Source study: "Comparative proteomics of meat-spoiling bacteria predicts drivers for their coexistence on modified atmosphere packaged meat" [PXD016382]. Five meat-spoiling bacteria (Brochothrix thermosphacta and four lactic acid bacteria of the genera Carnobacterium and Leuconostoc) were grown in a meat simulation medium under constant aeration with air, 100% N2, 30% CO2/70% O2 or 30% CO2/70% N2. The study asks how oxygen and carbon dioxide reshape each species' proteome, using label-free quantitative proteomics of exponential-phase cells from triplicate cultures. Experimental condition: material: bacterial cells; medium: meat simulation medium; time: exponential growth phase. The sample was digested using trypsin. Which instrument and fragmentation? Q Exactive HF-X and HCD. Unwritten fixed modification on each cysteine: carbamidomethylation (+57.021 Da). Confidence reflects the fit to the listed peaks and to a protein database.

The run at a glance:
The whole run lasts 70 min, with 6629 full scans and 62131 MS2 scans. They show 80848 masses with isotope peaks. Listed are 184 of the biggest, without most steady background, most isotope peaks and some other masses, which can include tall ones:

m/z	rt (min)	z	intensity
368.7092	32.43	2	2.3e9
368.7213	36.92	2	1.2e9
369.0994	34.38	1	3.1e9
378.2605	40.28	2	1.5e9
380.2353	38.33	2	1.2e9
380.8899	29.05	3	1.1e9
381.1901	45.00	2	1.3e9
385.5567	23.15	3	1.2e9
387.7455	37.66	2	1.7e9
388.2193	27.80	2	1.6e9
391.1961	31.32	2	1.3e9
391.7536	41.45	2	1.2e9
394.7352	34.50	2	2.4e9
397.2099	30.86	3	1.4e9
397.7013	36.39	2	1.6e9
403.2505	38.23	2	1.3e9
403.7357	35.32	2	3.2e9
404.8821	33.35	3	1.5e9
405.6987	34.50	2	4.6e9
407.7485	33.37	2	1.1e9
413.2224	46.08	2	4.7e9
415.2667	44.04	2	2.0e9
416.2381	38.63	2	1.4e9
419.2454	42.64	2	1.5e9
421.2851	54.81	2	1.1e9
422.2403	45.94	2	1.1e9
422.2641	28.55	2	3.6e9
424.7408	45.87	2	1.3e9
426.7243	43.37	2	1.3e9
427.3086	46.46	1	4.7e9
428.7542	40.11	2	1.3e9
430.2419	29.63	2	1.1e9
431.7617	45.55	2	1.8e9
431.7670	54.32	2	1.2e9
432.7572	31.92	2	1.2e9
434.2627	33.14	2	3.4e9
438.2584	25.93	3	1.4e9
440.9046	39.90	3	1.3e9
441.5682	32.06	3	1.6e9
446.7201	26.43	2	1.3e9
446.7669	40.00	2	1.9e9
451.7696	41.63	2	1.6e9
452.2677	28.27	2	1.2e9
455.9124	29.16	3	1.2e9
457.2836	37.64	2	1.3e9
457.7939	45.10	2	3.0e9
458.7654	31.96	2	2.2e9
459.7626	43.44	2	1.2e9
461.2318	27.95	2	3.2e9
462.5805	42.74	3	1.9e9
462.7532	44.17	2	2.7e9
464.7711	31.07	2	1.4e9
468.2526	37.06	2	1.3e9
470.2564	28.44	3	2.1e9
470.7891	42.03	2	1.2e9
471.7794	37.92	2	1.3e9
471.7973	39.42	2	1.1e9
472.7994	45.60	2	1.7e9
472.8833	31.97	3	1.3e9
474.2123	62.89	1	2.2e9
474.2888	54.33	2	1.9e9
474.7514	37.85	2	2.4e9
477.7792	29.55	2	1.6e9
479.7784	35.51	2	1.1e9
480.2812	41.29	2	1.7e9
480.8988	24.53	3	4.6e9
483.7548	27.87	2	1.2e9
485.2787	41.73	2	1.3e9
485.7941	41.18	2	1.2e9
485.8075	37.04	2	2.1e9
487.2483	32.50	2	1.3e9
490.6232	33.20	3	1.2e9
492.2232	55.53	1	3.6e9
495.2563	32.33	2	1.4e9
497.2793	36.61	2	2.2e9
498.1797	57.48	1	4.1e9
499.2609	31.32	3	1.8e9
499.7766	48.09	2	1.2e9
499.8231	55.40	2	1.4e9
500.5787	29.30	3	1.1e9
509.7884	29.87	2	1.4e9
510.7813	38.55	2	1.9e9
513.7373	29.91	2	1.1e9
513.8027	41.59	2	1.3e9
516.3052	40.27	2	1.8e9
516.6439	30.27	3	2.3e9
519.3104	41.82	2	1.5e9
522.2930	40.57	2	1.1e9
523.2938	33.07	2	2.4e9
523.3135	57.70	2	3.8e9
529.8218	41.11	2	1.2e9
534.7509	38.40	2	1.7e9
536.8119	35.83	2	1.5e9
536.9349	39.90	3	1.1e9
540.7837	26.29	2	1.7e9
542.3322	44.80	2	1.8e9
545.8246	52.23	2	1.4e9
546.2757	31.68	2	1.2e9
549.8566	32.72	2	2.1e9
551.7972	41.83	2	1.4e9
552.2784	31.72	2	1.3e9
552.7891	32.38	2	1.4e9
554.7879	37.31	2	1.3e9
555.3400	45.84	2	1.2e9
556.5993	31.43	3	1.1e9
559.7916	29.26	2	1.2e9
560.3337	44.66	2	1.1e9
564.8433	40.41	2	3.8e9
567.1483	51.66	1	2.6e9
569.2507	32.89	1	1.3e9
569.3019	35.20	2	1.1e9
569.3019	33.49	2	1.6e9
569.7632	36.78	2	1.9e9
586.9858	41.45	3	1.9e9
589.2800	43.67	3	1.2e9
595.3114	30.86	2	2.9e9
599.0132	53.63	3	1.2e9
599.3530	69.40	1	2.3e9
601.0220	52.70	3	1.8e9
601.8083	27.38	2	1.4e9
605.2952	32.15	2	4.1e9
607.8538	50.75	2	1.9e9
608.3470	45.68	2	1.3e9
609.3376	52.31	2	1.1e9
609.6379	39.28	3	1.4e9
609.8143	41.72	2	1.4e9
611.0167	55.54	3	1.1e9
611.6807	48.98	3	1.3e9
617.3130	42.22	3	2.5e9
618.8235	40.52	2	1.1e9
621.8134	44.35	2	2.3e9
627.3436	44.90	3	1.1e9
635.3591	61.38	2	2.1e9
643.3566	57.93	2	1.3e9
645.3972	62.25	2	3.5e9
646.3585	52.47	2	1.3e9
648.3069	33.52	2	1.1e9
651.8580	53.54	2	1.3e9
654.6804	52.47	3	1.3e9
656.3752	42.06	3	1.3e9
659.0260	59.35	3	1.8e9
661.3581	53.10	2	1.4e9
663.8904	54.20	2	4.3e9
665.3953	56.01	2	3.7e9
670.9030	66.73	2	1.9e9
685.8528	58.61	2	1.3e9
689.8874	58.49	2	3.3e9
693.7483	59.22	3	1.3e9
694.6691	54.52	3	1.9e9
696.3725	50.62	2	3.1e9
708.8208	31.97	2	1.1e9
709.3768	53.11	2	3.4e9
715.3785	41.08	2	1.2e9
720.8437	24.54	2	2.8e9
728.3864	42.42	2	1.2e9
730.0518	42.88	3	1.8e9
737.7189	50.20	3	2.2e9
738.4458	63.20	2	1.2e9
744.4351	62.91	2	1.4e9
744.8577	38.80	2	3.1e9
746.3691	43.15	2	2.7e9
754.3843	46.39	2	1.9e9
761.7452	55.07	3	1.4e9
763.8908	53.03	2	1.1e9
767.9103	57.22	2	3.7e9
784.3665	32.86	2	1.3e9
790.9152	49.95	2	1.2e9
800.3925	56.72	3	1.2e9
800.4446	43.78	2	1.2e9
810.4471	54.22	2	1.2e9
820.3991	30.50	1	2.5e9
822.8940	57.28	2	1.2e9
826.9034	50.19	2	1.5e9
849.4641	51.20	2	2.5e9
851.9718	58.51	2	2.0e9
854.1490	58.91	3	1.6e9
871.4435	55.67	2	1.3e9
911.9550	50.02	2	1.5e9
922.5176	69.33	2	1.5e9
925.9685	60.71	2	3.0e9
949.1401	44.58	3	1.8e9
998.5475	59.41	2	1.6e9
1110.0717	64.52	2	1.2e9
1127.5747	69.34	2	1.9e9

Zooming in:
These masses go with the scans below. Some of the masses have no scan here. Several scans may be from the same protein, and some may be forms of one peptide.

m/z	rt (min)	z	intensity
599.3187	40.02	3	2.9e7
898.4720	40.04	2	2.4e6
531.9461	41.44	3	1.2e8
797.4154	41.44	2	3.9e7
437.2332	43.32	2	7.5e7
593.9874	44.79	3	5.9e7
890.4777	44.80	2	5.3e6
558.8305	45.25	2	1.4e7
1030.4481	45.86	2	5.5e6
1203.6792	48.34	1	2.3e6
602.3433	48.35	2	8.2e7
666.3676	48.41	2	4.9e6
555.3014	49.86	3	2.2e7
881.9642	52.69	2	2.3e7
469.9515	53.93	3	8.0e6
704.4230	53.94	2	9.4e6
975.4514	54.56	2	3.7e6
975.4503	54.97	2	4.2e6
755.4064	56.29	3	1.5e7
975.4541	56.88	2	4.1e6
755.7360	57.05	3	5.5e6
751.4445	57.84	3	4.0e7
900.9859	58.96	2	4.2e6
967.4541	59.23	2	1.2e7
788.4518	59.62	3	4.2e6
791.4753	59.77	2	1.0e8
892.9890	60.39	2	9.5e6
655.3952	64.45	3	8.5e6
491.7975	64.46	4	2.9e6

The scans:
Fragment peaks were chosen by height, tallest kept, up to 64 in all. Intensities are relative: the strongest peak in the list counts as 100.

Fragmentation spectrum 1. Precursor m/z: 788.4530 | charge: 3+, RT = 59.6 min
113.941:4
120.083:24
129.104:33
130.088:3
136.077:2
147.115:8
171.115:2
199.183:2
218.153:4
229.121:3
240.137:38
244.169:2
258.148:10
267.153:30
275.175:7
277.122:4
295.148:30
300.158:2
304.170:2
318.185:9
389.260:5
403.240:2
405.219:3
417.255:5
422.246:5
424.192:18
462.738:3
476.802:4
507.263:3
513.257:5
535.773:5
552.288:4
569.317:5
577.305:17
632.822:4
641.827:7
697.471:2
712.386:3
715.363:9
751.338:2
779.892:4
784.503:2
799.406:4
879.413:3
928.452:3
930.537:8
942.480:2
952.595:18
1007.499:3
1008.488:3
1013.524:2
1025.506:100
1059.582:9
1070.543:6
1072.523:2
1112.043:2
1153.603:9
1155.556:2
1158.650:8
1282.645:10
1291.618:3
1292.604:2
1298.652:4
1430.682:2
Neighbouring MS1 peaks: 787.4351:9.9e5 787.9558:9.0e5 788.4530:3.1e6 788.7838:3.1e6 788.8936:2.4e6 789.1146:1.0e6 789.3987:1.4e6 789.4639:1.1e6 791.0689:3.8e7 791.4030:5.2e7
Annotation: 129.104 y1-H2O, 952.595 y9, 147.115 y1, 1070.543 b10, 535.773 b10²⁺, 476.802 y9²⁺, 1298.652 b12, 712.386 b6, 462.738 b8-H2O²⁺, 130.088 y1-NH3, 507.263 b9²⁺, 300.158 b5²⁺, 697.471 y6, 942.480 b8, 136.077 immonium Y, 1013.524 b9, 784.503 y7, 244.169 y4²⁺
Sequences that fit:
- HYVQALTEAGVEIPASPLNILK	90%
Protein: Mechanosensitive ion channel family protein (RAK27_06815, A0AAW9K0I7)

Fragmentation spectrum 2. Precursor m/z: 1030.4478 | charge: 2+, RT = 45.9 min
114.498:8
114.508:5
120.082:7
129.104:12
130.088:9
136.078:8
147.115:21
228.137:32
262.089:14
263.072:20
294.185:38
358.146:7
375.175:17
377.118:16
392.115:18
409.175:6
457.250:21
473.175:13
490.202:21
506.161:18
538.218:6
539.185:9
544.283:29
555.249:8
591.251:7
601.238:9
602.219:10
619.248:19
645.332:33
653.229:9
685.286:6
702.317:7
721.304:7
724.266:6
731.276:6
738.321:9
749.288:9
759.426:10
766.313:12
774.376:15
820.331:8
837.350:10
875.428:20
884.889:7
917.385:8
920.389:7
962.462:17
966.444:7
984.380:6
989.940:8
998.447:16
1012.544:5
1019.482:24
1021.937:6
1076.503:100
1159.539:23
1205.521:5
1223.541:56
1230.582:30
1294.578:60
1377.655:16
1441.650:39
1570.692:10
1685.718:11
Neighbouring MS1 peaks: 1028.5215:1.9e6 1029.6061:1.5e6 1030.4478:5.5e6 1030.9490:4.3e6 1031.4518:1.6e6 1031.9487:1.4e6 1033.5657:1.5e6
Annotation: 1076.503 y10, 1294.578 y12, 1223.541 y11, 1441.650 y13, 294.185 y2, 645.332 y5, 228.137 b2, 1230.582 y12-CH4SO, 544.283 y4, 1019.482 y9, 1159.539 y11-CH4SO, 457.250 y3, 147.115 y1, 490.202 b4, 875.428 y7, 263.072 int(M(ox)D), 619.248 b5, 506.161 int(NM(ox)DE), 392.115 int(M(ox)DE), 962.462 y8, 375.175 b3, 1377.655 y13-CH4SO, 998.447 prec-CH4SO²⁺, 377.118 int(NM(ox)D), 774.376 y6, 262.089 int(NM(ox)), 473.175 b4-NH3, 129.104 y1-H2O, 766.313 b6, 1685.718 y15, 602.219 b5-NH3, 1570.692 y14, 837.350 b7, 601.238 b5-H2O, 749.288 b6-NH3, 130.088 y1-NH3, 539.185 int(M(ox)DEF), 738.321 a6, 136.078 immonium Y, 555.249 b5-CH4SO, 820.331 b7-NH3, 358.146 b3-NH3, 920.389 b8-CH4SO, 591.251 a5, 120.082 immonium F, 702.317 b6-CH4SO, 1021.937 prec-NH3²⁺, 1205.521 y11-H2O
Sequences that fit:
- LNM(ox)DEFAM(ox)GGSTETSYFK	99%
Protein: Glutamyl-tRNA(Gln) amidotransferase subunit A (gatA, A0AAW9K2H9)

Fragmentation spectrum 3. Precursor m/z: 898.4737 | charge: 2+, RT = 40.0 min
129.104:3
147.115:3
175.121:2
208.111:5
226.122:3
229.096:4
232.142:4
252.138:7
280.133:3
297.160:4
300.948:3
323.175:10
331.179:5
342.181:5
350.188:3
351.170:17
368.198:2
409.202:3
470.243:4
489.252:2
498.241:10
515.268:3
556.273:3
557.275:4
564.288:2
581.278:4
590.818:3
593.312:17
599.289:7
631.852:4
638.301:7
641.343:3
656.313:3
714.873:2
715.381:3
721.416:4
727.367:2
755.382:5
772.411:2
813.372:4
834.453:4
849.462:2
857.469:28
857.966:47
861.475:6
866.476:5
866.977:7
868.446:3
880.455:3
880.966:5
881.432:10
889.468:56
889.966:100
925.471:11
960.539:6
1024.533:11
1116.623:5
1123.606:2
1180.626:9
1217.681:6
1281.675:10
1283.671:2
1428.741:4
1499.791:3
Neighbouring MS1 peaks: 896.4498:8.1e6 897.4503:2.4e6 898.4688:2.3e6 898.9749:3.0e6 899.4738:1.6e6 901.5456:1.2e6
Annotation: 889.966 prec-NH3²⁺, 889.468 prec-H2O²⁺, 351.170 b4-NH3, 593.312 y5, 1024.533 y9, 925.471 y8, 498.241 b5-NH3, 1281.675 y12, 1180.626 y11, 866.977 prec-CH4SO²⁺ iso1, 599.289 b6-NH3, 960.539 y9-CH4SO, 1217.681 y12-CH4SO, 861.475 y8-CH4SO, 208.111 b2-H2O, 866.476 prec-CH4SO²⁺, 1116.623 y11-CH4SO, 755.382 b8-NH3, 232.142 y2, 1428.741 y13, 297.160 b3, 721.416 y6, 834.453 y16²⁺, 280.133 b3-NH3, 641.343 y12²⁺, 350.188 b4-H2O, 656.313 b7-NH3, 226.122 b2, 868.446 y7, 715.381 y13²⁺ iso1, 515.268 b5, 1499.791 y14, 590.818 y11²⁺, 175.121 y1, 772.411 b8, 714.873 y13²⁺, 1283.671 b13-NH3, 1123.606 y10, 368.198 b4
Sequences that fit:
- QPAAFTGVVGM(ox)KPTYGR	99%
Protein: Glutamyl-tRNA(Gln) amidotransferase subunit A (gatA, A0AAW9K2H9)

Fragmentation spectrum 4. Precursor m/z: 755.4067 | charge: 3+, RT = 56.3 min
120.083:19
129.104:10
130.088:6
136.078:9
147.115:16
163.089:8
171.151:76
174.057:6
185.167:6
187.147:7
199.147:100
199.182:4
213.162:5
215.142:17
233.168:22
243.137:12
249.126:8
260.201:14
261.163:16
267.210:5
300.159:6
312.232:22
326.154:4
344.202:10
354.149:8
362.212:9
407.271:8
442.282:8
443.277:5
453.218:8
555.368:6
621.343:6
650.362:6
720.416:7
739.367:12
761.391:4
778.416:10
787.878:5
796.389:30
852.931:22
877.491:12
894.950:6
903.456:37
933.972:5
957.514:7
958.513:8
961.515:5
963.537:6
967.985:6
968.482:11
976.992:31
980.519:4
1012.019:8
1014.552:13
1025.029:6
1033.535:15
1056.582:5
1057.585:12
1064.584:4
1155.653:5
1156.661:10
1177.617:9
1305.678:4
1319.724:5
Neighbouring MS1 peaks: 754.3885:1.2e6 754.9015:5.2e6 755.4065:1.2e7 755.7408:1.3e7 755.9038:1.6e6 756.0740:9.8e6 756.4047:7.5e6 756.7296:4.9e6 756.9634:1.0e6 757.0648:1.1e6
Annotation: 199.147 b2, 171.151 a2, 903.456 y15²⁺, 976.992 y16²⁺, 796.389 y13²⁺, 312.232 b3, 233.168 int(IF-CO), 852.931 y14²⁺, 120.083 immonium F, 215.142 int(TL), 147.115 y1, 261.163 int(IF), 1033.535 y17²⁺, 260.201 y2, 1014.552 y8, 877.491 y7, 739.367 y12²⁺, 968.482 y16-NH3²⁺, 344.202 int(IFT-H2O), 778.416 y6, 129.104 y1-H2O, 136.078 immonium Y, 1177.617 y9, 362.212 int(IFT), 407.271 y3, 249.126 int(FT), 187.147 int(TL-CO), 130.088 y1-NH3, 894.950 y15-NH3²⁺, 185.167 int(VI-CO), 650.362 y5, 1025.029 y17-NH3²⁺, 967.985 y16-H2O²⁺, 787.878 y13-NH3²⁺, 213.162 int(VI), 1305.678 y10, 761.391 y6-NH3
Sequences that fit:
- VVIFTLNGDQYHVQNEFLK	99%
Protein: Mechanosensitive ion channel family protein (RAK27_06815, A0AAW9K0I7)
Likely also present: IEGVYAM(ox)HGNLTSGVVELFGR, charge 3, m/z 755.73; its peaks: 243.137 b2, 300.159 b3, 621.343 y5, 720.416 y6, 963.537 y9, 1064.584 y10

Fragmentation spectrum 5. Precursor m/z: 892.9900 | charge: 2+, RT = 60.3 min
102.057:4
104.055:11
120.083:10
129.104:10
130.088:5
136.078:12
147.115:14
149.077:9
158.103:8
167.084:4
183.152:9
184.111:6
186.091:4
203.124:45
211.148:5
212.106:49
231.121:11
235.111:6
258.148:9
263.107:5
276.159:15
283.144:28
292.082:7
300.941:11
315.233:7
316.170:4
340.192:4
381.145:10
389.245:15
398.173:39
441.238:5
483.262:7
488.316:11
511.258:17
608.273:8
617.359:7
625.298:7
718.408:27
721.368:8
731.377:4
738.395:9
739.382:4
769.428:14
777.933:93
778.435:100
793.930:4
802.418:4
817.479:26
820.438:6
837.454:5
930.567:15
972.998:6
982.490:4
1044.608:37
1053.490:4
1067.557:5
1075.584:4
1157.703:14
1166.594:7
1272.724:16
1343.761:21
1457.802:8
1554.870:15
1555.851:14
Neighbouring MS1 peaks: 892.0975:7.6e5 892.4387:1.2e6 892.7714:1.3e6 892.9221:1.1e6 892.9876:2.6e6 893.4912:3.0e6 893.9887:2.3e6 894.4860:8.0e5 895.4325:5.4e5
Annotation: 778.435 y14²⁺ iso1, 777.933 y14²⁺, 212.106 int(PN), 203.124 a2, 398.173 int(PNAD), 1044.608 y9, 283.144 int(PNA), 718.408 y6, 817.479 y7, 1343.761 y12, 511.258 int(PNADI), 1272.724 y11, 930.567 y8, 389.245 y3, 276.159 y2, 1554.870 y14, 1157.703 y10, 147.115 y1, 231.121 b2, 488.316 y4, 104.055 immonium M, 129.104 y1-H2O, 258.148 y2-H2O, 1457.802 y13, 617.359 y5, 184.111 int(PN-CO), 130.088 y1-NH3, 102.057 immonium E, 186.091 int(NA)
Sequences that fit:
- MVPNADINLVTEVIEK	99%
Protein: Mechanosensitive ion channel family protein (RAK27_06815, A0AAW9K0I7)

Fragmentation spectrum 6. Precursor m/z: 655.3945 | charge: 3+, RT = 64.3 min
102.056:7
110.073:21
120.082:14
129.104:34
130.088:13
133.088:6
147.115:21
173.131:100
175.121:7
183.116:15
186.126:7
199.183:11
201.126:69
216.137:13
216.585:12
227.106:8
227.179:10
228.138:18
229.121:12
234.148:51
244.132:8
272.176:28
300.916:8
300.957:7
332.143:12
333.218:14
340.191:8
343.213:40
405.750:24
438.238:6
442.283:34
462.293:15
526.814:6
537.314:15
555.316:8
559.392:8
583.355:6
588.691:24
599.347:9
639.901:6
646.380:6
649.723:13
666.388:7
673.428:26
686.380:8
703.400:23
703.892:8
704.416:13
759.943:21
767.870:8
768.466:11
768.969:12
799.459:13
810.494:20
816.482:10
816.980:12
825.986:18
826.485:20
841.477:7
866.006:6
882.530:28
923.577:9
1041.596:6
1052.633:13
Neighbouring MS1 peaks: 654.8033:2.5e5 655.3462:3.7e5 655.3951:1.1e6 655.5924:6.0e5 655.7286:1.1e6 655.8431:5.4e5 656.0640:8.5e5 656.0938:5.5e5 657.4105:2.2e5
Annotation: 173.131 a2, 201.126 b2, 234.148 y2, 129.104 y1-H2O, 882.530 y15²⁺, 673.428 y6, 588.691 y15³⁺, 405.750 y7²⁺, 703.400 b12²⁺, 147.115 y1, 759.943 b13²⁺, 110.073 immonium H, 810.494 y7, 826.485 y14²⁺ iso1, 825.986 y14²⁺, 228.138 int(NL), 183.116 b2-H2O, 462.293 y8²⁺, 333.218 y3, 649.723 prec-NH3³⁺, 130.088 y1-NH3, 1052.633 y9, 799.459 b7, 704.416 y12²⁺, 216.137 y2-H2O, 816.980 y14-H2O²⁺, 768.969 y13²⁺ iso1, 229.121 int(LD), 199.183 int(LL-CO), 768.466 y13²⁺, 816.482 b14²⁺, 227.179 int(LL), 923.577 y8, 686.380 b6, 244.132 int(DK), 559.392 y5, 102.056 immonium E, 639.901 y11²⁺, 526.814 y9²⁺, 1041.596 b9, 583.355 y10²⁺, 866.006 b15²⁺, 646.380 b11²⁺
Sequences that fit:
- SLLDKELIELHNLLVSK	99%
Protein: Glutamyl-tRNA(Gln) amidotransferase subunit A (gatA, A0AAW9K2H9)

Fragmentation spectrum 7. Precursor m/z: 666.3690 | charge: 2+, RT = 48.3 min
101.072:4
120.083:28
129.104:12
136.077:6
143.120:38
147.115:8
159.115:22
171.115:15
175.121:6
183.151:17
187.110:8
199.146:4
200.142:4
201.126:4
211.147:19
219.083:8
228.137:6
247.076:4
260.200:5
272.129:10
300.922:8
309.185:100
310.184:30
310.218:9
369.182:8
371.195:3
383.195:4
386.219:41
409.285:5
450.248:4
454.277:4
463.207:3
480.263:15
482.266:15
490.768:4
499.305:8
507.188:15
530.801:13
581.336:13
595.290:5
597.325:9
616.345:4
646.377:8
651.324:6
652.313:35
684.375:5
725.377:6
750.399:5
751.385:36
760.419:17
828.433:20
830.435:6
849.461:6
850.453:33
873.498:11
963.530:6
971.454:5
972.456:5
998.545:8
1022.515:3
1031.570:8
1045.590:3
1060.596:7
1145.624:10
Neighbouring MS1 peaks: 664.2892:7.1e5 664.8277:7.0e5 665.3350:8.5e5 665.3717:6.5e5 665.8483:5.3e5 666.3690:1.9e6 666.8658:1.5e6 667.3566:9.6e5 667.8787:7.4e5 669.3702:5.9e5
Annotation: 386.219 y3, 120.083 immonium F, 159.115 a2, 760.419 y6, 873.498 y7, 1145.624 y10, 1031.570 y9, 187.110 b2, 499.305 y4, 646.377 y5, 175.121 y1
Sequences that fit:
- SVNGTLNFIPNR	99%
Protein: Mechanosensitive ion channel family protein (RAK27_06815, A0AAW9K0I7)

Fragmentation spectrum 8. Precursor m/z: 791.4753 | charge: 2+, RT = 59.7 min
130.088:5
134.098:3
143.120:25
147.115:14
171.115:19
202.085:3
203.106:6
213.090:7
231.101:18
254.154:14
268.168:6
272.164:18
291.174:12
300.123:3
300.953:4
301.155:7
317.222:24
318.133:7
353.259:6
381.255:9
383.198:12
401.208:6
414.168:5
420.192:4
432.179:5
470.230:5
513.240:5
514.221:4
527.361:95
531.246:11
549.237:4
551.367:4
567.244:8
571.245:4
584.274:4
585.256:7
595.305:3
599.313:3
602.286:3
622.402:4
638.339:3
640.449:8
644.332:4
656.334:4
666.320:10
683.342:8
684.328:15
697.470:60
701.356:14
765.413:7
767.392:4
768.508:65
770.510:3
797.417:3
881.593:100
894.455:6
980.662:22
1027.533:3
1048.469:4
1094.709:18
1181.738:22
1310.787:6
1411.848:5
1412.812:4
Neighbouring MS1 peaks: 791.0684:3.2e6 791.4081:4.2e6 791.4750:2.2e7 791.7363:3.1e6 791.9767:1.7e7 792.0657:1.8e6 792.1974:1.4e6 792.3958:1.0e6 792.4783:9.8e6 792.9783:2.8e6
Annotation: 881.593 y9, 527.361 y5, 768.508 y8, 697.470 y7, 143.120 a2, 317.222 y3, 1181.738 y12, 980.662 y10, 171.115 b2, 1094.709 y11, 272.164 b3, 231.101 int(TE), 684.328 b7-NH3, 701.356 b7, 254.154 b3-H2O, 147.115 y1, 383.198 b4-H2O, 381.255 int(GLPI), 683.342 b7-H2O, 640.449 y6, 213.090 int(TE-H2O), 585.256 b6-NH3, 318.133 int(TES), 301.155 int(SNV), 203.106 int(TE-CO), 401.208 b4, 268.168 int(GLP), 1310.787 y13, 470.230 b5-H2O, 432.179 int(TESN), 130.088 y1-NH3, 584.274 b6-H2O, 797.417 b8-NH3, 602.286 b6, 202.085 int(SN), 300.123 int(TES-H2O)
Sequences that fit:
- GITESNVLAGLPIGIK	99%
Protein: Glutamyl-tRNA(Gln) amidotransferase subunit A (gatA, A0AAW9K2H9)

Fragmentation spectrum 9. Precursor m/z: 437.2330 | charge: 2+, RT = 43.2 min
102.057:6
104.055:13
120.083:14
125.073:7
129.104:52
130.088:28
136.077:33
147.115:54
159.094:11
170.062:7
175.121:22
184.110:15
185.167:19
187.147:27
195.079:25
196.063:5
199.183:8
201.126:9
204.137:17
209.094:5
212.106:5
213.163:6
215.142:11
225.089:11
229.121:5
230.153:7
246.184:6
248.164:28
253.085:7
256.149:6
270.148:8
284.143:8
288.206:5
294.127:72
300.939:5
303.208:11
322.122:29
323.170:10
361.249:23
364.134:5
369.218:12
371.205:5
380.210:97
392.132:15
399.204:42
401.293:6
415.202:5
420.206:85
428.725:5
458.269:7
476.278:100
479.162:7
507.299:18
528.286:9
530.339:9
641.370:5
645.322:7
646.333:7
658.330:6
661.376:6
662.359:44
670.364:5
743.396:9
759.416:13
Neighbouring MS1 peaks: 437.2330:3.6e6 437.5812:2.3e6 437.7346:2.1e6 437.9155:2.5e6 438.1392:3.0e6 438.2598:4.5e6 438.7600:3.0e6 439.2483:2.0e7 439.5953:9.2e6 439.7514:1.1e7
Annotation: 476.278 y4, 380.210 y6²⁺, 147.115 y1, 129.104 y1-H2O, 662.359 y5, 248.164 y2, 130.088 y1-NH3, 187.147 int(LT-CO), 195.079 b2-NH3, 361.249 y3, 184.110 a2, 759.416 y6, 159.094 immonium W, 215.142 int(LT), 323.170 y5-NH3²⁺, 201.126 int(DL-CO), 284.143 int(PW), 230.153 y2-H2O, 458.269 y4-H2O, 256.149 int(PW-CO), 212.106 b2, 229.121 int(DL), 415.202 int(WDL), 371.205 y6-H2O²⁺
Sequences that fit:
- NPWDLTK	99%
Protein: Glutamyl-tRNA(Gln) amidotransferase subunit A (gatA, A0AAW9K2H9)
Likely also present: INKGDIYGFVGK, charge 3, m/z 437.58; its peaks: 204.137 y2, 303.208 y3, 507.299 y5, 528.286 b5, 641.370 b6, 670.364 y6

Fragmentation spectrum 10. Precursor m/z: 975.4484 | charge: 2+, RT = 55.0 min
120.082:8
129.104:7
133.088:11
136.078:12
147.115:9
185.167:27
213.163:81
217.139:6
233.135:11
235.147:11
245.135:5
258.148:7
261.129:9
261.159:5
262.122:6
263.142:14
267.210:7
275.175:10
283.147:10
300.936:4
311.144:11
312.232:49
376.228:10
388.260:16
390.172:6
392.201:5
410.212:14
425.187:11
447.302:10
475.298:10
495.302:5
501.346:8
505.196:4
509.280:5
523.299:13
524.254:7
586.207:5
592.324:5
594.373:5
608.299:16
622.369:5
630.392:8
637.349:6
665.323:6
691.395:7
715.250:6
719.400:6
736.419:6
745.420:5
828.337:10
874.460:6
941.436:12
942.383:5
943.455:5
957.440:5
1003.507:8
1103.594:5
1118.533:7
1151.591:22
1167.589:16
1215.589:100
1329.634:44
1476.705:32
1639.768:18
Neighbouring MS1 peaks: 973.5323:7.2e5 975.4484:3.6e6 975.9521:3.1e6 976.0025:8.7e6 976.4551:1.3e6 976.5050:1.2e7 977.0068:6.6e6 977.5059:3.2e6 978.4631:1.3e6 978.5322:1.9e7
Annotation: 1151.591 y10, 136.078 immonium Y, 233.135 a2, 261.129 b2, 147.115 y1, 120.082 immonium F, 129.104 y1-H2O, 390.172 b3, 592.324 y5, 261.159 y2, 392.201 y3, 943.455 prec-CH4SO²⁺, 505.196 b4
Sequences that fit:
- M(ox)LEDFM(ox)PIYDATVMNK	90%
Protein: Glutamyl-tRNA(Gln) amidotransferase subunit A (gatA, A0AAW9K2H9)
Likely also present: VLVYFNPDEEDEIIQK, charge 2, m/z 976.00; its peaks: 213.163 b2, 275.175 y2, 312.232 b3, 388.260 y3, 475.298 b4, 501.346 y4, 622.369 b5, 630.392 y5, 745.420 y6, 874.460 y7, 1003.507 y8, 1118.533 y9, 1215.589 y10, 1329.634 y11, 1476.705 y12, 1639.768 y13

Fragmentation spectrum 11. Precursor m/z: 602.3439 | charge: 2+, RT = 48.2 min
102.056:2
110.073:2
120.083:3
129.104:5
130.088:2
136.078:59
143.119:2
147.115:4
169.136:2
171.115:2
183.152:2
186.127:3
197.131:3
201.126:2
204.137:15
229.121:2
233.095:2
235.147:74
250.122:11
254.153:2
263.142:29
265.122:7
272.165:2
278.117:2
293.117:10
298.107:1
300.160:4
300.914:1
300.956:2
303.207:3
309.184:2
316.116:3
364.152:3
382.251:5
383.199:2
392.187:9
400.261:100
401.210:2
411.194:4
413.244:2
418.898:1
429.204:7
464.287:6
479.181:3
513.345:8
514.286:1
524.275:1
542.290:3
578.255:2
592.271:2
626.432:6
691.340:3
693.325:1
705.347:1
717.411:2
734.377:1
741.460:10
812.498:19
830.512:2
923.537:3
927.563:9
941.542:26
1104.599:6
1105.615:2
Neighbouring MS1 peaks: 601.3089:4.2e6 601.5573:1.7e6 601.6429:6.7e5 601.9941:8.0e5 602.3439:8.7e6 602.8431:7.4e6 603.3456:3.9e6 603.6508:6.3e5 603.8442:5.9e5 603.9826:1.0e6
Annotation: 400.261 y4, 235.147 a2, 136.078 immonium Y, 263.142 b2, 941.542 y9, 812.498 y8, 204.137 y2, 293.117 int(YE), 741.460 y7, 392.187 b3, 513.345 y5, 429.204 int(EADL), 265.122 int(YE-CO), 626.432 y6, 1104.599 y10, 129.104 y1-H2O, 382.251 y4-H2O, 300.160 int(ADL), 147.115 y1, 923.537 y9-H2O, 316.116 int(EAD), 197.131 int(PV), 303.207 y3, 479.181 int(YEAD), 186.127 y2-H2O, 691.340 b6, 130.088 y1-NH3, 169.136 int(PV-CO), 254.153 int(PVG), 102.056 immonium E, 201.126 int(DL-CO), 413.244 int(ADLI), 229.121 int(DL), 578.255 b5, 298.107 int(EAD-H2O)
Sequences that fit:
- VYEADLIPVGK	99%
Protein: Glutamyl-tRNA(Gln) amidotransferase subunit A (gatA, A0AAW9K2H9)

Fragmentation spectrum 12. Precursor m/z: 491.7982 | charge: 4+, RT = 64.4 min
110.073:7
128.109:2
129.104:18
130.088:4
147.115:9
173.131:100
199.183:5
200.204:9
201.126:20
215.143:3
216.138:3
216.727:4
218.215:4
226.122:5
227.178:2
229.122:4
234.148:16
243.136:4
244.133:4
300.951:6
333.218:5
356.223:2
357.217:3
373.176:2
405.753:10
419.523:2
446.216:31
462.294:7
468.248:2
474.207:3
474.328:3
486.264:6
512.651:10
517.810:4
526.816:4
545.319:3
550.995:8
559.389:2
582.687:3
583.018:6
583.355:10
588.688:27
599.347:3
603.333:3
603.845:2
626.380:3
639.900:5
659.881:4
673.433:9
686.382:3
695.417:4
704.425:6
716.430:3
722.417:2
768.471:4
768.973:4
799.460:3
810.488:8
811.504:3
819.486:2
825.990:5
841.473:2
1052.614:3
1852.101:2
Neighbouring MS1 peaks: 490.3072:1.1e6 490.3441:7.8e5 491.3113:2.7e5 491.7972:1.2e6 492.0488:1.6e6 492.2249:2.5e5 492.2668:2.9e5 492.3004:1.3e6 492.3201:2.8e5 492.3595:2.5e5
Same neutral mass as scan 6, at another charge and at about the same time. Shared peaks include that scan's y9, y9²⁺, y10²⁺, y11²⁺, y12²⁺, y13²⁺, y14²⁺ and y15³⁺.
Annotation: 173.131 a2, 588.688 y15³⁺, 201.126 b2, 129.104 y1-H2O, 234.148 y2, 512.651 y13³⁺, 583.355 y10²⁺, 405.753 y7²⁺, 147.115 y1, 673.433 y6, 550.995 y14³⁺, 810.488 y7, 110.073 immonium H, 462.294 y8²⁺, 704.425 y12²⁺, 486.264 int(LDKE), 333.218 y3, 199.183 int(LL-CO), 825.990 y14²⁺, 639.900 y11²⁺, 695.417 y12-H2O²⁺, 243.136 int(EL), 768.973 y13²⁺ iso1, 517.810 y9-H2O²⁺, 526.816 y9²⁺, 768.471 y13²⁺, 130.088 y1-NH3, 229.122 int(LD), 244.133 int(DK), 216.138 y2-H2O, 215.143 y4-NH3²⁺, 626.380 y16³⁺, 799.460 b7, 357.217 int(LDK), 1052.614 y9, 686.382 b6, 559.389 y5, 356.223 int(ELI), 373.176 int(DKE), 227.178 int(LL)
Sequences that fit:
- SLLDKELIELHNLLVSK	99%
Protein: Glutamyl-tRNA(Gln) amidotransferase subunit A (gatA, A0AAW9K2H9)

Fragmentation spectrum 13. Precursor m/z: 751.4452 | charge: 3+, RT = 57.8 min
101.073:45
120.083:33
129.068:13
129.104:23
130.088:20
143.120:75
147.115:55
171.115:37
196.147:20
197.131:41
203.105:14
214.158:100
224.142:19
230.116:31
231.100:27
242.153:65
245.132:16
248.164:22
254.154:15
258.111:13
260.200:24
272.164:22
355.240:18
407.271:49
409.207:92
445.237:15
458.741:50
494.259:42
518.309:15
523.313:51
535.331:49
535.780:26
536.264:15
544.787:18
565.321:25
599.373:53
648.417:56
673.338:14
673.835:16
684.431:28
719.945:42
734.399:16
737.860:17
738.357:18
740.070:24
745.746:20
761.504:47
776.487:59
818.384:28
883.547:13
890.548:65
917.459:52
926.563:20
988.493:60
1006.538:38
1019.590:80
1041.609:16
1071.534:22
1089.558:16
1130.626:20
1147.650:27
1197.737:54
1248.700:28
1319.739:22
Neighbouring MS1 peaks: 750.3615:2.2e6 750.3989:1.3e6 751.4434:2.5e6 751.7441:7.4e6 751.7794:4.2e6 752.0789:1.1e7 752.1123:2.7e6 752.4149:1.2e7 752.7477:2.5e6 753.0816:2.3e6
Compared with scan 8, this peptide measures about 670.38 Da heavier. The peaks in common include that scan's b2, b3 and y1. Shifted by that mass: that scan's y5 to 1197.737 (y11 here).
Annotation: 143.120 a2, 776.487 y15²⁺, 147.115 y1, 1197.737 y11, 599.373 y11²⁺, 719.945 y14²⁺, 171.115 b2, 1248.700 b13-NH3, 684.431 y13²⁺, 129.104 y1-H2O, 272.164 b3, 248.164 y2, 130.088 y1-NH3, 926.563 y18²⁺, 1041.609 y20²⁺, 254.154 b3-H2O
Sequences that fit:
- GITESNVLAGLPIGIKDNIVTK	90%
Protein: Glutamyl-tRNA(Gln) amidotransferase subunit A (gatA, A0AAW9K2H9)
Likely also present: QIINNHDVATQEELLQFLK, charge 3, m/z 751.74; its peaks: 242.153 b2, 260.200 y2, 355.240 b3, 407.271 y3, 535.331 y4, 648.417 y5, 761.504 y6, 890.548 y7, 1019.590 y8, 1147.650 y9, 1319.739 y11

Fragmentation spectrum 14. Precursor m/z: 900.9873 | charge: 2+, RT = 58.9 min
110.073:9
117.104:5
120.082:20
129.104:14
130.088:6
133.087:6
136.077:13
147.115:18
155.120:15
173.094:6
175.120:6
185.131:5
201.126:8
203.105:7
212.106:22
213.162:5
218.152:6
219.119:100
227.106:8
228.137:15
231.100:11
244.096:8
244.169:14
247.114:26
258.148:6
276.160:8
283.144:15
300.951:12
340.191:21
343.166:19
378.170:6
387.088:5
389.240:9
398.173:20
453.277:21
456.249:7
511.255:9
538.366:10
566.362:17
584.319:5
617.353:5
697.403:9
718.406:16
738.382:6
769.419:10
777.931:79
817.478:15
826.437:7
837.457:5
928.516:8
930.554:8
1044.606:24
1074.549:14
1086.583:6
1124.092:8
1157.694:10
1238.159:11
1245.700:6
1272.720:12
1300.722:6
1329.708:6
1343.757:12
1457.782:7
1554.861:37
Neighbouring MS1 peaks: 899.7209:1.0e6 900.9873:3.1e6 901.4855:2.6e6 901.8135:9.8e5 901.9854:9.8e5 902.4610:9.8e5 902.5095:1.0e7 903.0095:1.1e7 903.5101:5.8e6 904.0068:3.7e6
Against scan 5, this peptide measures about 15.99 Da heavier. Shared peaks include that scan's y8, y9, y10, y11, y12, y13, y14 and y14²⁺. Shifted by that mass: that scan's b2 to 247.114.
Annotation: 219.119 a2, 777.931 y14²⁺, 1554.861 y14, 247.114 b2, 1044.606 y9, 212.106 int(PN), 398.173 int(PNAD), 343.166 int(DIN), 147.115 y1, 718.406 y6, 228.137 int(IN), 283.144 int(PNA), 817.478 y7, 129.104 y1-H2O, 1343.757 y12, 1272.720 y11, 231.100 int(TE), 769.419 y14-NH3²⁺, 1157.694 y10, 389.240 y3, 511.255 int(PNADI), 276.160 y2, 201.126 int(VT), 930.554 y8, 203.105 int(TE-CO), 456.249 int(DINL), 1457.782 y13, 258.148 y2-H2O, 130.088 y1-NH3, 617.353 y5, 213.162 int(LV)
Sequences that fit:
- M(ox)VPNADINLVTEVIEK	99%
Protein: Mechanosensitive ion channel family protein (RAK27_06815, A0AAW9K0I7)

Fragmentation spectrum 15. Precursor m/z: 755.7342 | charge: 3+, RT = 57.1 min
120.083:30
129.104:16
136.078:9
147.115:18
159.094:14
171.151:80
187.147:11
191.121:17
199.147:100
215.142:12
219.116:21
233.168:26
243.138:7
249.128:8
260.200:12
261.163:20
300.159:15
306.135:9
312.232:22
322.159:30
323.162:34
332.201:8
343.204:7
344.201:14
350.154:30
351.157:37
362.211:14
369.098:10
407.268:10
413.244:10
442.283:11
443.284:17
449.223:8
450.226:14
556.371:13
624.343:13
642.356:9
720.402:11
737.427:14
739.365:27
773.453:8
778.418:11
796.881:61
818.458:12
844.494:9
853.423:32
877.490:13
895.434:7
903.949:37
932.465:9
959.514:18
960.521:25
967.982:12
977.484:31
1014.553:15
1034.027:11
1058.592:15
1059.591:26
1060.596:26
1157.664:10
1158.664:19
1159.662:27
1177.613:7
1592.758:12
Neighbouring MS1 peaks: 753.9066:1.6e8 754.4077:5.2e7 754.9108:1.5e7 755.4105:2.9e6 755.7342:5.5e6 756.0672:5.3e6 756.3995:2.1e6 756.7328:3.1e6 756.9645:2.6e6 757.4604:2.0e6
Against scan 4, this peptide measures about 0.98 Da heavier. Shared peaks include scan 4's y1, y2, y3, y6, y7, y8, y9 and y12²⁺. Shifted by that mass, divided by the ion's charge: scan 4's y13²⁺ to 796.881, y14²⁺ to 853.423, y15²⁺ to 903.949, y16²⁺ to 977.484, y17²⁺ to 1034.027.
Annotation: 199.147 b2, 171.151 a2, 796.881 y13²⁺, 903.949 y15²⁺, 853.423 y14²⁺, 977.484 y16²⁺, 120.083 immonium F, 739.365 y12²⁺, 233.168 int(IF-CO), 960.521 b9, 312.232 b3, 261.163 int(IF), 147.115 y1, 129.104 y1-H2O, 1014.553 y8, 344.201 int(IFT-H2O), 362.211 int(IFT), 877.490 y7, 260.200 y2, 215.142 int(TL), 1592.758 y13, 1034.027 y17²⁺, 187.147 int(TL-CO), 778.418 y6, 407.268 y3, 136.078 immonium Y, 249.128 int(FT), 895.434 y15-NH3²⁺, 1177.613 y9
Sequences that fit:
- VVIFTLN(deam)GDQYHVQNEFLK	99%
Protein: Mechanosensitive ion channel family protein (RAK27_06815, A0AAW9K0I7)

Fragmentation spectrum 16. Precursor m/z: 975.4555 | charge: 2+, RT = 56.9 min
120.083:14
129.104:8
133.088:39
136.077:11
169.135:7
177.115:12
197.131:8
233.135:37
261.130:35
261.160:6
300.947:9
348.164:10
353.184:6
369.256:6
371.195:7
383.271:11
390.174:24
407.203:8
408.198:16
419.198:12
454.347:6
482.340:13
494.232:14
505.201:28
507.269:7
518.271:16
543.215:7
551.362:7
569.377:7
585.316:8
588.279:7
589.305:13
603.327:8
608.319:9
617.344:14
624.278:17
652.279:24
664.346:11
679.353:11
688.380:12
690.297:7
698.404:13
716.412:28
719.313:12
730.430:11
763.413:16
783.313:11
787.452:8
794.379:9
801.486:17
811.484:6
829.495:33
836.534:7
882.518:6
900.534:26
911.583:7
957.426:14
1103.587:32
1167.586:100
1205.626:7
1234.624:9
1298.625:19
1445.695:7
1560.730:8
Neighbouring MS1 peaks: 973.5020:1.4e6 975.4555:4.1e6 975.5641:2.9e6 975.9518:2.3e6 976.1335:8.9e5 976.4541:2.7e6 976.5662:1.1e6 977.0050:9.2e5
Same precursor as scan 10, but 2 min later. A modification may sit on another residue here, which would move the fragments between the two sites. The peaks in common include that scan's b2, b3, b4 and y2.
Annotation: 1167.586 y10, 233.135 a2, 261.130 b2, 1103.587 y10-CH4SO, 505.201 b4, 652.279 b5, 390.174 b3, 1298.625 y11, 624.278 a5, 408.198 y3, 120.083 immonium F, 419.198 int(ATVM(ox)), 719.313 b6-CH4SO, 136.077 immonium Y, 679.353 y6, 783.313 b6, 348.164 int(TVM(ox)), 608.319 y5, 1234.624 y11-CH4SO, 794.379 y7, 129.104 y1-H2O, 1560.730 y13, 197.131 b2-CH4SO, 507.269 y4, 1445.695 y12, 261.160 y2
Sequences that fit:
- M(ox)LEDFMPIYDATVM(ox)NK	99%
Protein: Glutamyl-tRNA(Gln) amidotransferase subunit A (gatA, A0AAW9K2H9)

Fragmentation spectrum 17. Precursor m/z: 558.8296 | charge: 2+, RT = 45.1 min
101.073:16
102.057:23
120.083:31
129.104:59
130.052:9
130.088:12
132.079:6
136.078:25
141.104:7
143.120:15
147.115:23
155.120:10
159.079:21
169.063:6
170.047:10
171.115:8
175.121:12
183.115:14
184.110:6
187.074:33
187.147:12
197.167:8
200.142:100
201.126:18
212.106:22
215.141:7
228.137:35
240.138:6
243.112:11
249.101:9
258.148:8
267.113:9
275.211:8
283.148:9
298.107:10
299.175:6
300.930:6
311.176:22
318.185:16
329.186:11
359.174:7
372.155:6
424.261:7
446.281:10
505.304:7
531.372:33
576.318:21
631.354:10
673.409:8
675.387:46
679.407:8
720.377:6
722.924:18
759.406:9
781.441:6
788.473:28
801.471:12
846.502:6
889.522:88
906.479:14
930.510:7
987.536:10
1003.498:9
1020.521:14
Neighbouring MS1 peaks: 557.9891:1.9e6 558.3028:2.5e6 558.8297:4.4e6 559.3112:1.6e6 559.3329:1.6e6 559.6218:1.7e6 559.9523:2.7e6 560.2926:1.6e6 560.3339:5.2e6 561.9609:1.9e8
Annotation: 200.142 a2, 889.522 y8, 675.387 y6, 228.137 b2, 788.473 y7, 311.176 b3-H2O, 576.318 y5, 175.121 y1, 329.186 b3, 424.261 b4-H2O
Sequences that fit:
- NITIVSNLSR	99%
Protein: Mechanosensitive ion channel family protein (RAK27_06815, A0AAW9K0I7)

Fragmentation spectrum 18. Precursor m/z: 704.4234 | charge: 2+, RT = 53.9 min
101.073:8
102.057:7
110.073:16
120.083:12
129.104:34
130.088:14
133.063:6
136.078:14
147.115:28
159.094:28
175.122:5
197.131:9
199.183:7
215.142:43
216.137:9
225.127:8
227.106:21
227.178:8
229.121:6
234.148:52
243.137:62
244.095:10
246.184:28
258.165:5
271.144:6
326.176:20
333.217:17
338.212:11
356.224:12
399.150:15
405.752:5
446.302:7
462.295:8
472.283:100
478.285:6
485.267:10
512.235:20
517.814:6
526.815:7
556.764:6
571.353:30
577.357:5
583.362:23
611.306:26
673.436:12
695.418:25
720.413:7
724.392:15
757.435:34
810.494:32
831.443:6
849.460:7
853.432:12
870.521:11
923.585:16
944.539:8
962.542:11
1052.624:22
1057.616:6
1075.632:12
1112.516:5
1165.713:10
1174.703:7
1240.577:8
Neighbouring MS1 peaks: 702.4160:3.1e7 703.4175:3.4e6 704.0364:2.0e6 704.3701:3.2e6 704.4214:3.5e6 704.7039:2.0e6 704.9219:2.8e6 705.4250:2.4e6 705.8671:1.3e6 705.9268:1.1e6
Relative to scan 6, this peptide measures about 556.33 Da lighter. Shared peaks include that scan's y6, y7, y7²⁺, y8, y8²⁺, y9, y9²⁺ and y10²⁺. Shifted by that mass: scan 6's b7 to 243.137 (b2 here), b9 to 485.267 (b4 here).
Annotation: 243.137 b2, 234.148 y2, 215.142 a2, 129.104 y1-H2O, 810.494 y7, 147.115 y1, 695.418 prec-H2O²⁺, 583.362 y10²⁺, 1052.624 y9, 333.217 y3, 923.585 y8, 110.073 immonium H, 130.088 y1-NH3, 673.436 y6, 1075.632 b9, 356.224 b3, 962.542 b8, 338.212 b3-H2O, 1165.713 y10, 485.267 b4, 216.137 y2-H2O, 227.178 int(LI), 225.127 b2-H2O, 944.539 b8-H2O, 462.295 y8²⁺, 102.057 a1, 1174.703 b10, 446.302 y4, 849.460 b7, 199.183 int(LI-CO), 526.815 y9²⁺, 1057.616 b9-H2O, 517.814 y9-H2O²⁺, 478.285 int(LHNL), 831.443 b7-H2O, 405.752 y7²⁺
Sequences that fit:
- ELIELHNLLVSK	99%
Protein: Glutamyl-tRNA(Gln) amidotransferase subunit A (gatA, A0AAW9K2H9)

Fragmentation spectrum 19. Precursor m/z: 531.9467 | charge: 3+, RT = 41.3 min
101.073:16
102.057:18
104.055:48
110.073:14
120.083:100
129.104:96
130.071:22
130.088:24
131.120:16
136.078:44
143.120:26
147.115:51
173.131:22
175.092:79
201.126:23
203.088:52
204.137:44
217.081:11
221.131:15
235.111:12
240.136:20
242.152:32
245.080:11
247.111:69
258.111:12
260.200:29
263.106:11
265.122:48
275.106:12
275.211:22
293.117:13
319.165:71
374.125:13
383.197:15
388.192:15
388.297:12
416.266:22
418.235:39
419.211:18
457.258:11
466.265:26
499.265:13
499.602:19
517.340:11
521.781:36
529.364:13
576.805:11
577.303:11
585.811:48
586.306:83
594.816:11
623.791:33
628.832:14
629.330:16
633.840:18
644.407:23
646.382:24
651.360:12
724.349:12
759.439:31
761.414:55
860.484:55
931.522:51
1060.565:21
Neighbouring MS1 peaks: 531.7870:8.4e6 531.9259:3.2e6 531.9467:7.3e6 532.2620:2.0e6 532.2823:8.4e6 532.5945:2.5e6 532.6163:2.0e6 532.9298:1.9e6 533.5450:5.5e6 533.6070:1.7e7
Annotation: 129.104 y1-H2O, 586.306 y10-NH3²⁺, 761.414 y6, 931.522 y8, 147.115 y1, 585.811 y10-H2O²⁺, 265.122 a2, 136.078 immonium Y, 521.781 y9-H2O²⁺, 466.265 y8²⁺, 130.088 y1-NH3, 646.382 y5, 275.211 y2, 1060.565 y9, 102.057 a1, 101.073 immonium Q, 388.192 b3-H2O, 374.125 int(DEE), 293.117 b2, 275.106 b2-H2O, 651.360 y11²⁺, 388.297 y3, 594.816 y10²⁺, 517.340 y4, 457.258 y8-H2O²⁺
Sequences that fit:
- EYLQEGIDEEIKK	99%
Protein: Glutamyl-tRNA(Gln) amidotransferase subunit A (gatA, A0AAW9K2H9)

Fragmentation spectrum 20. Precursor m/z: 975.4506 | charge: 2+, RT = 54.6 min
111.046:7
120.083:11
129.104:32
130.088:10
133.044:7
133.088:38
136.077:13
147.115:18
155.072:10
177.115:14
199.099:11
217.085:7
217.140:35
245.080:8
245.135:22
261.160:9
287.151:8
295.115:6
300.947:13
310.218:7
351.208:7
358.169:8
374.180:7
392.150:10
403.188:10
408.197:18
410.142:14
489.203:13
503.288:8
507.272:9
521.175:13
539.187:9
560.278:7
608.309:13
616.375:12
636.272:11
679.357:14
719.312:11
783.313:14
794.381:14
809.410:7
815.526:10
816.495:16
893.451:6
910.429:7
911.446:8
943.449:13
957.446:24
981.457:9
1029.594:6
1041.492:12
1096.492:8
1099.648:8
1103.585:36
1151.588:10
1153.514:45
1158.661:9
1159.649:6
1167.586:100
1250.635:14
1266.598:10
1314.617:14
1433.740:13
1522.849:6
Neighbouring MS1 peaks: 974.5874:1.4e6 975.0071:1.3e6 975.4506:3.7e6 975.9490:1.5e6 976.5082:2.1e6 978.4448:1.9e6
The same precursor as scan 16, but 2 min earlier. A modification may sit on another residue here, which would move the fragments between the two sites. Shared peaks include scan 16's b6, y2, y3, y4, y5, y6, y7 and y10.
Annotation: 1167.586 y10, 1103.585 y10-CH4SO, 217.140 a2, 129.104 y1-H2O, 957.446 y8, 245.135 b2, 408.197 y3, 147.115 y1, 410.142 int(DFM(ox)), 1314.617 y11, 794.381 y7, 783.313 b6, 679.357 y6, 943.449 prec-CH4SO²⁺, 136.077 immonium Y, 489.203 b4, 608.309 y5, 719.312 b6-CH4SO, 636.272 b5, 120.083 immonium F, 392.150 int(EDF), 130.088 y1-NH3, 261.160 y2, 539.187 int(EDFM(ox)), 507.272 y4, 560.278 int(PIYDA), 374.180 b3, 893.451 y8-CH4SO
Sequences that fit:
- MLEDFM(ox)PIYDATVM(ox)NK	99%
Protein: Glutamyl-tRNA(Gln) amidotransferase subunit A (gatA, A0AAW9K2H9)

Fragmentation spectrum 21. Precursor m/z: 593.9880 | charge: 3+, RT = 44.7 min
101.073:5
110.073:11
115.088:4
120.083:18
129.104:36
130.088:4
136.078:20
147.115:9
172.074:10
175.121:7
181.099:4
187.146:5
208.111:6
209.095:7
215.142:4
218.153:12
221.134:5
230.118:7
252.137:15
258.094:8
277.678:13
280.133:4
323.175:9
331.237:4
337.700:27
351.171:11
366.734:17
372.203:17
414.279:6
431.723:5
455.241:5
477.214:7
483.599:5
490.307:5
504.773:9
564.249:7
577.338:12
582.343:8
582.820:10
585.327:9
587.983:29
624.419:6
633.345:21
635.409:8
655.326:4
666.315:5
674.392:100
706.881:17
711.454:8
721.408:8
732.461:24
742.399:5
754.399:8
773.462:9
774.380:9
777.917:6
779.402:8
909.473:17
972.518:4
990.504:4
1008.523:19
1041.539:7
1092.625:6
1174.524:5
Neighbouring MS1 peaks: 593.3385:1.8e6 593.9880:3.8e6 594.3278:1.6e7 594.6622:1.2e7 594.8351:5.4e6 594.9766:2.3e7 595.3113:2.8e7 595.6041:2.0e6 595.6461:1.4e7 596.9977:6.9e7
Against scan 3, the neutral mass is about 15.99 Da lighter. Shared peaks include scan 3's y1 and y6. Shifted by that mass, divided by the ion's charge: that scan's y8 to 909.473, y11²⁺ to 582.820, y12²⁺ to 633.345, y13²⁺ to 706.881.
Annotation: 587.983 prec-H2O³⁺, 633.345 y12²⁺, 136.078 immonium Y, 120.083 immonium F, 909.473 y8, 706.881 y13²⁺, 351.171 b4-NH3, 582.820 y11²⁺, 504.773 y9²⁺, 721.408 y6, 754.399 b8-H2O, 175.121 y1, 1041.539 b11-H2O, 209.095 b2-NH3, 777.917 y15²⁺, 208.111 b2-H2O, 101.073 a1, 742.399 y14²⁺, 455.241 y8²⁺, 280.133 b3-NH3, 655.326 b7-H2O
Sequences that fit:
- QPAAFTGVVGMKPTYGR	99%
Protein: Glutamyl-tRNA(Gln) amidotransferase subunit A (gatA, A0AAW9K2H9)
Likely also present: SKDFSTLTQVPSTTIR, charge 3, m/z 594.33; its peaks: 490.307 y4, 577.338 y5, 666.315 b6, 674.392 y6, 773.462 y7, 779.402 b7

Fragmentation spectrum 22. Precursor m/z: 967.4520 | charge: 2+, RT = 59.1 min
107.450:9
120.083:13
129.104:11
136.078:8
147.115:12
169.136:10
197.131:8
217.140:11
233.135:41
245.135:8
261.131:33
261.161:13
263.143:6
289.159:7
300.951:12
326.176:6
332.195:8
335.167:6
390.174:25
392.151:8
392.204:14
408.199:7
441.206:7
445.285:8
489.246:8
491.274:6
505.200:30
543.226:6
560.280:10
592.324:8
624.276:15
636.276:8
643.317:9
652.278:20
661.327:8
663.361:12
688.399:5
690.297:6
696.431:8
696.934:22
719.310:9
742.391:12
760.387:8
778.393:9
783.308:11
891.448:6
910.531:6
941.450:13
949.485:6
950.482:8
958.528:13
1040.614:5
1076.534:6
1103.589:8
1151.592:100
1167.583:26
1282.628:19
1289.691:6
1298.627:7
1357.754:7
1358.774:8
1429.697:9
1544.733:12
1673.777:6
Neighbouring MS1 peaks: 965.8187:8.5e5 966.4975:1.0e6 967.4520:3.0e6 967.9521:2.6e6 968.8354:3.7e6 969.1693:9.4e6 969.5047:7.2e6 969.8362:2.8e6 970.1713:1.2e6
Compared with scan 10, this peptide measures about 15.99 Da lighter. Shared peaks include scan 10's b2, b3, b4, y1, y2, y3, y5 and y10.
Annotation: 1151.592 y10, 233.135 a2, 261.131 b2, 505.200 b4, 390.174 b3, 652.278 b5, 1282.628 y11, 624.276 a5, 392.204 y3, 120.083 immonium F, 261.161 y2, 941.450 y8, 1544.733 y13, 663.361 y6, 147.115 y1, 129.104 y1-H2O, 783.308 b6, 560.280 int(PIYDA), 1429.697 y12, 778.393 y7, 197.131 b2-CH4SO, 392.151 int(EDF), 661.327 int(PIYDAT), 760.387 y7-H2O, 592.324 y5, 136.078 immonium Y, 441.206 b4-CH4SO, 326.176 b3-CH4SO, 491.274 y4, 1673.777 y14
Sequences that fit:
- M(ox)LEDFMPIYDATVMNK	99%
Protein: Glutamyl-tRNA(Gln) amidotransferase subunit A (gatA, A0AAW9K2H9)

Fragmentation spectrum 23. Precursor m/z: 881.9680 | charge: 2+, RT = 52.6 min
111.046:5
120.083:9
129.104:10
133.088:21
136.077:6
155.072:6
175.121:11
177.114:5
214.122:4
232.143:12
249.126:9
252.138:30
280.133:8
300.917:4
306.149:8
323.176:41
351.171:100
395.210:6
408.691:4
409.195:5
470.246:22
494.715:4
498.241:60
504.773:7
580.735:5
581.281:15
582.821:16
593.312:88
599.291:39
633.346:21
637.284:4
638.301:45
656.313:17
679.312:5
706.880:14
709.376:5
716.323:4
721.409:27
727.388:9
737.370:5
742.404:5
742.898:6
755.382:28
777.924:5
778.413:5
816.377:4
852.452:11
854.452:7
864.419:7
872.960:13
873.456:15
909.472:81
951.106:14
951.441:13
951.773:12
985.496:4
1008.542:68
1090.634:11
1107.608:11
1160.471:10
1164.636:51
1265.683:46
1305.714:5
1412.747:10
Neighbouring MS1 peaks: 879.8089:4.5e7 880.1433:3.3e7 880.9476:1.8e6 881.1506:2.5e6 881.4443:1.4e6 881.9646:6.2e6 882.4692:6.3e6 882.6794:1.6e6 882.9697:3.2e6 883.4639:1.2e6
Against scan 21, the neutral mass is about 17.02 Da lighter. Shared peaks include scan 21's y6, y8, y9²⁺, y11²⁺, y12²⁺, y13²⁺, y14²⁺ and y15²⁺.
Annotation: 351.171 b4, 593.312 y5, 909.472 y8, 1008.542 y9, 498.241 b5, 1164.636 y11, 1265.683 y12, 638.301 b7-H2O, 323.176 a4, 599.291 b6, 252.138 a3, 755.382 b8, 721.409 y6, 470.246 a5, 633.346 y12²⁺, 656.313 b7, 582.821 y11²⁺, 873.456 prec-NH3²⁺, 581.281 b6-H2O, 706.880 y13²⁺, 872.960 prec-H2O²⁺, 232.143 y2, 852.452 y7, 175.121 y1, 1107.608 y10, 1412.747 y13, 120.083 immonium F, 249.126 int(FT), 727.388 a8, 280.133 b3, 306.149 int(FTG), 854.452 b9, 504.773 y9²⁺, 136.077 immonium Y, 395.210 y3, 742.404 y14²⁺, 737.370 b8-H2O, 777.924 y15²⁺
Sequences that fit:
- (pyro)-QPAAFTGVVGMKPTYGR	99%
Protein: Glutamyl-tRNA(Gln) amidotransferase subunit A (gatA, A0AAW9K2H9)

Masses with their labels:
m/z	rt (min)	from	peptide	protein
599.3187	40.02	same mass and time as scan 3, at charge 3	QPAAFTGVVGM(ox)KPTYGR	gatA
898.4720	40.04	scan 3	QPAAFTGVVGM(ox)KPTYGR	gatA
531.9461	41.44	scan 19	EYLQEGIDEEIKK	gatA
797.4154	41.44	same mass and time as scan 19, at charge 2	EYLQEGIDEEIKK	gatA
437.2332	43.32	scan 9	NPWDLTK	gatA
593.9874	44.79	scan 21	QPAAFTGVVGMKPTYGR	gatA
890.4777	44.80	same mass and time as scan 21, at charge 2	QPAAFTGVVGMKPTYGR	gatA
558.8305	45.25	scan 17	NITIVSNLSR	Mechanosensitive ion channel family protein (A0AAW9K0I7)
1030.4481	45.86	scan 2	LNM(ox)DEFAM(ox)GGSTETSYFK	gatA
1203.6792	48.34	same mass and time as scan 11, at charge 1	VYEADLIPVGK	gatA
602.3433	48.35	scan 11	VYEADLIPVGK	gatA
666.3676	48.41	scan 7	SVNGTLNFIPNR	Mechanosensitive ion channel family protein (A0AAW9K0I7)
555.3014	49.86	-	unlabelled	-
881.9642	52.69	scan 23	(pyro)-QPAAFTGVVGMKPTYGR	gatA
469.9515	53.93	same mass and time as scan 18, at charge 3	ELIELHNLLVSK	gatA
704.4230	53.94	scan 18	ELIELHNLLVSK	gatA
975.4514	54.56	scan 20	MLEDFM(ox)PIYDATVM(ox)NK	gatA
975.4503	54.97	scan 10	M(ox)LEDFM(ox)PIYDATVMNK	gatA
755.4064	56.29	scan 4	VVIFTLNGDQYHVQNEFLK	Mechanosensitive ion channel family protein (A0AAW9K0I7)
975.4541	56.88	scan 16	M(ox)LEDFMPIYDATVM(ox)NK	gatA
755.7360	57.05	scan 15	VVIFTLN(deam)GDQYHVQNEFLK	Mechanosensitive ion channel family protein (A0AAW9K0I7)
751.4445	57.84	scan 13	GITESNVLAGLPIGIKDNIVTK	gatA
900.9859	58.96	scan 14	M(ox)VPNADINLVTEVIEK	Mechanosensitive ion channel family protein (A0AAW9K0I7)
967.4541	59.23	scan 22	M(ox)LEDFMPIYDATVMNK	gatA
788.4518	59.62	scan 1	HYVQALTEAGVEIPASPLNILK	Mechanosensitive ion channel family protein (A0AAW9K0I7)
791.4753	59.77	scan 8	GITESNVLAGLPIGIK	gatA
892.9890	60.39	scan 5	MVPNADINLVTEVIEK	Mechanosensitive ion channel family protein (A0AAW9K0I7)
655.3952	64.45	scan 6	SLLDKELIELHNLLVSK	gatA
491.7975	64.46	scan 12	SLLDKELIELHNLLVSK	gatA

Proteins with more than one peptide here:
- Scans 1, 4, 5, 7, 14, 15 and 17: 5 peptides of Mechanosensitive ion channel family protein (RAK27_06815, A0AAW9K0I7). These scans cover residues 180-201, 212-227 and 260-300 of its 300 residues.
- Scans 2, 3, 6, 8, 9, 10, 11, 12, 13, 16, 18, 19, 20, 21, 22 and 23: 10 peptides of Glutamyl-tRNA(Gln) amidotransferase subunit A (gatA, A0AAW9K2H9). These scans cover residues 2-18, 62-83, 93-137, 141-147, 179-195 and 264-276 of its 484 residues.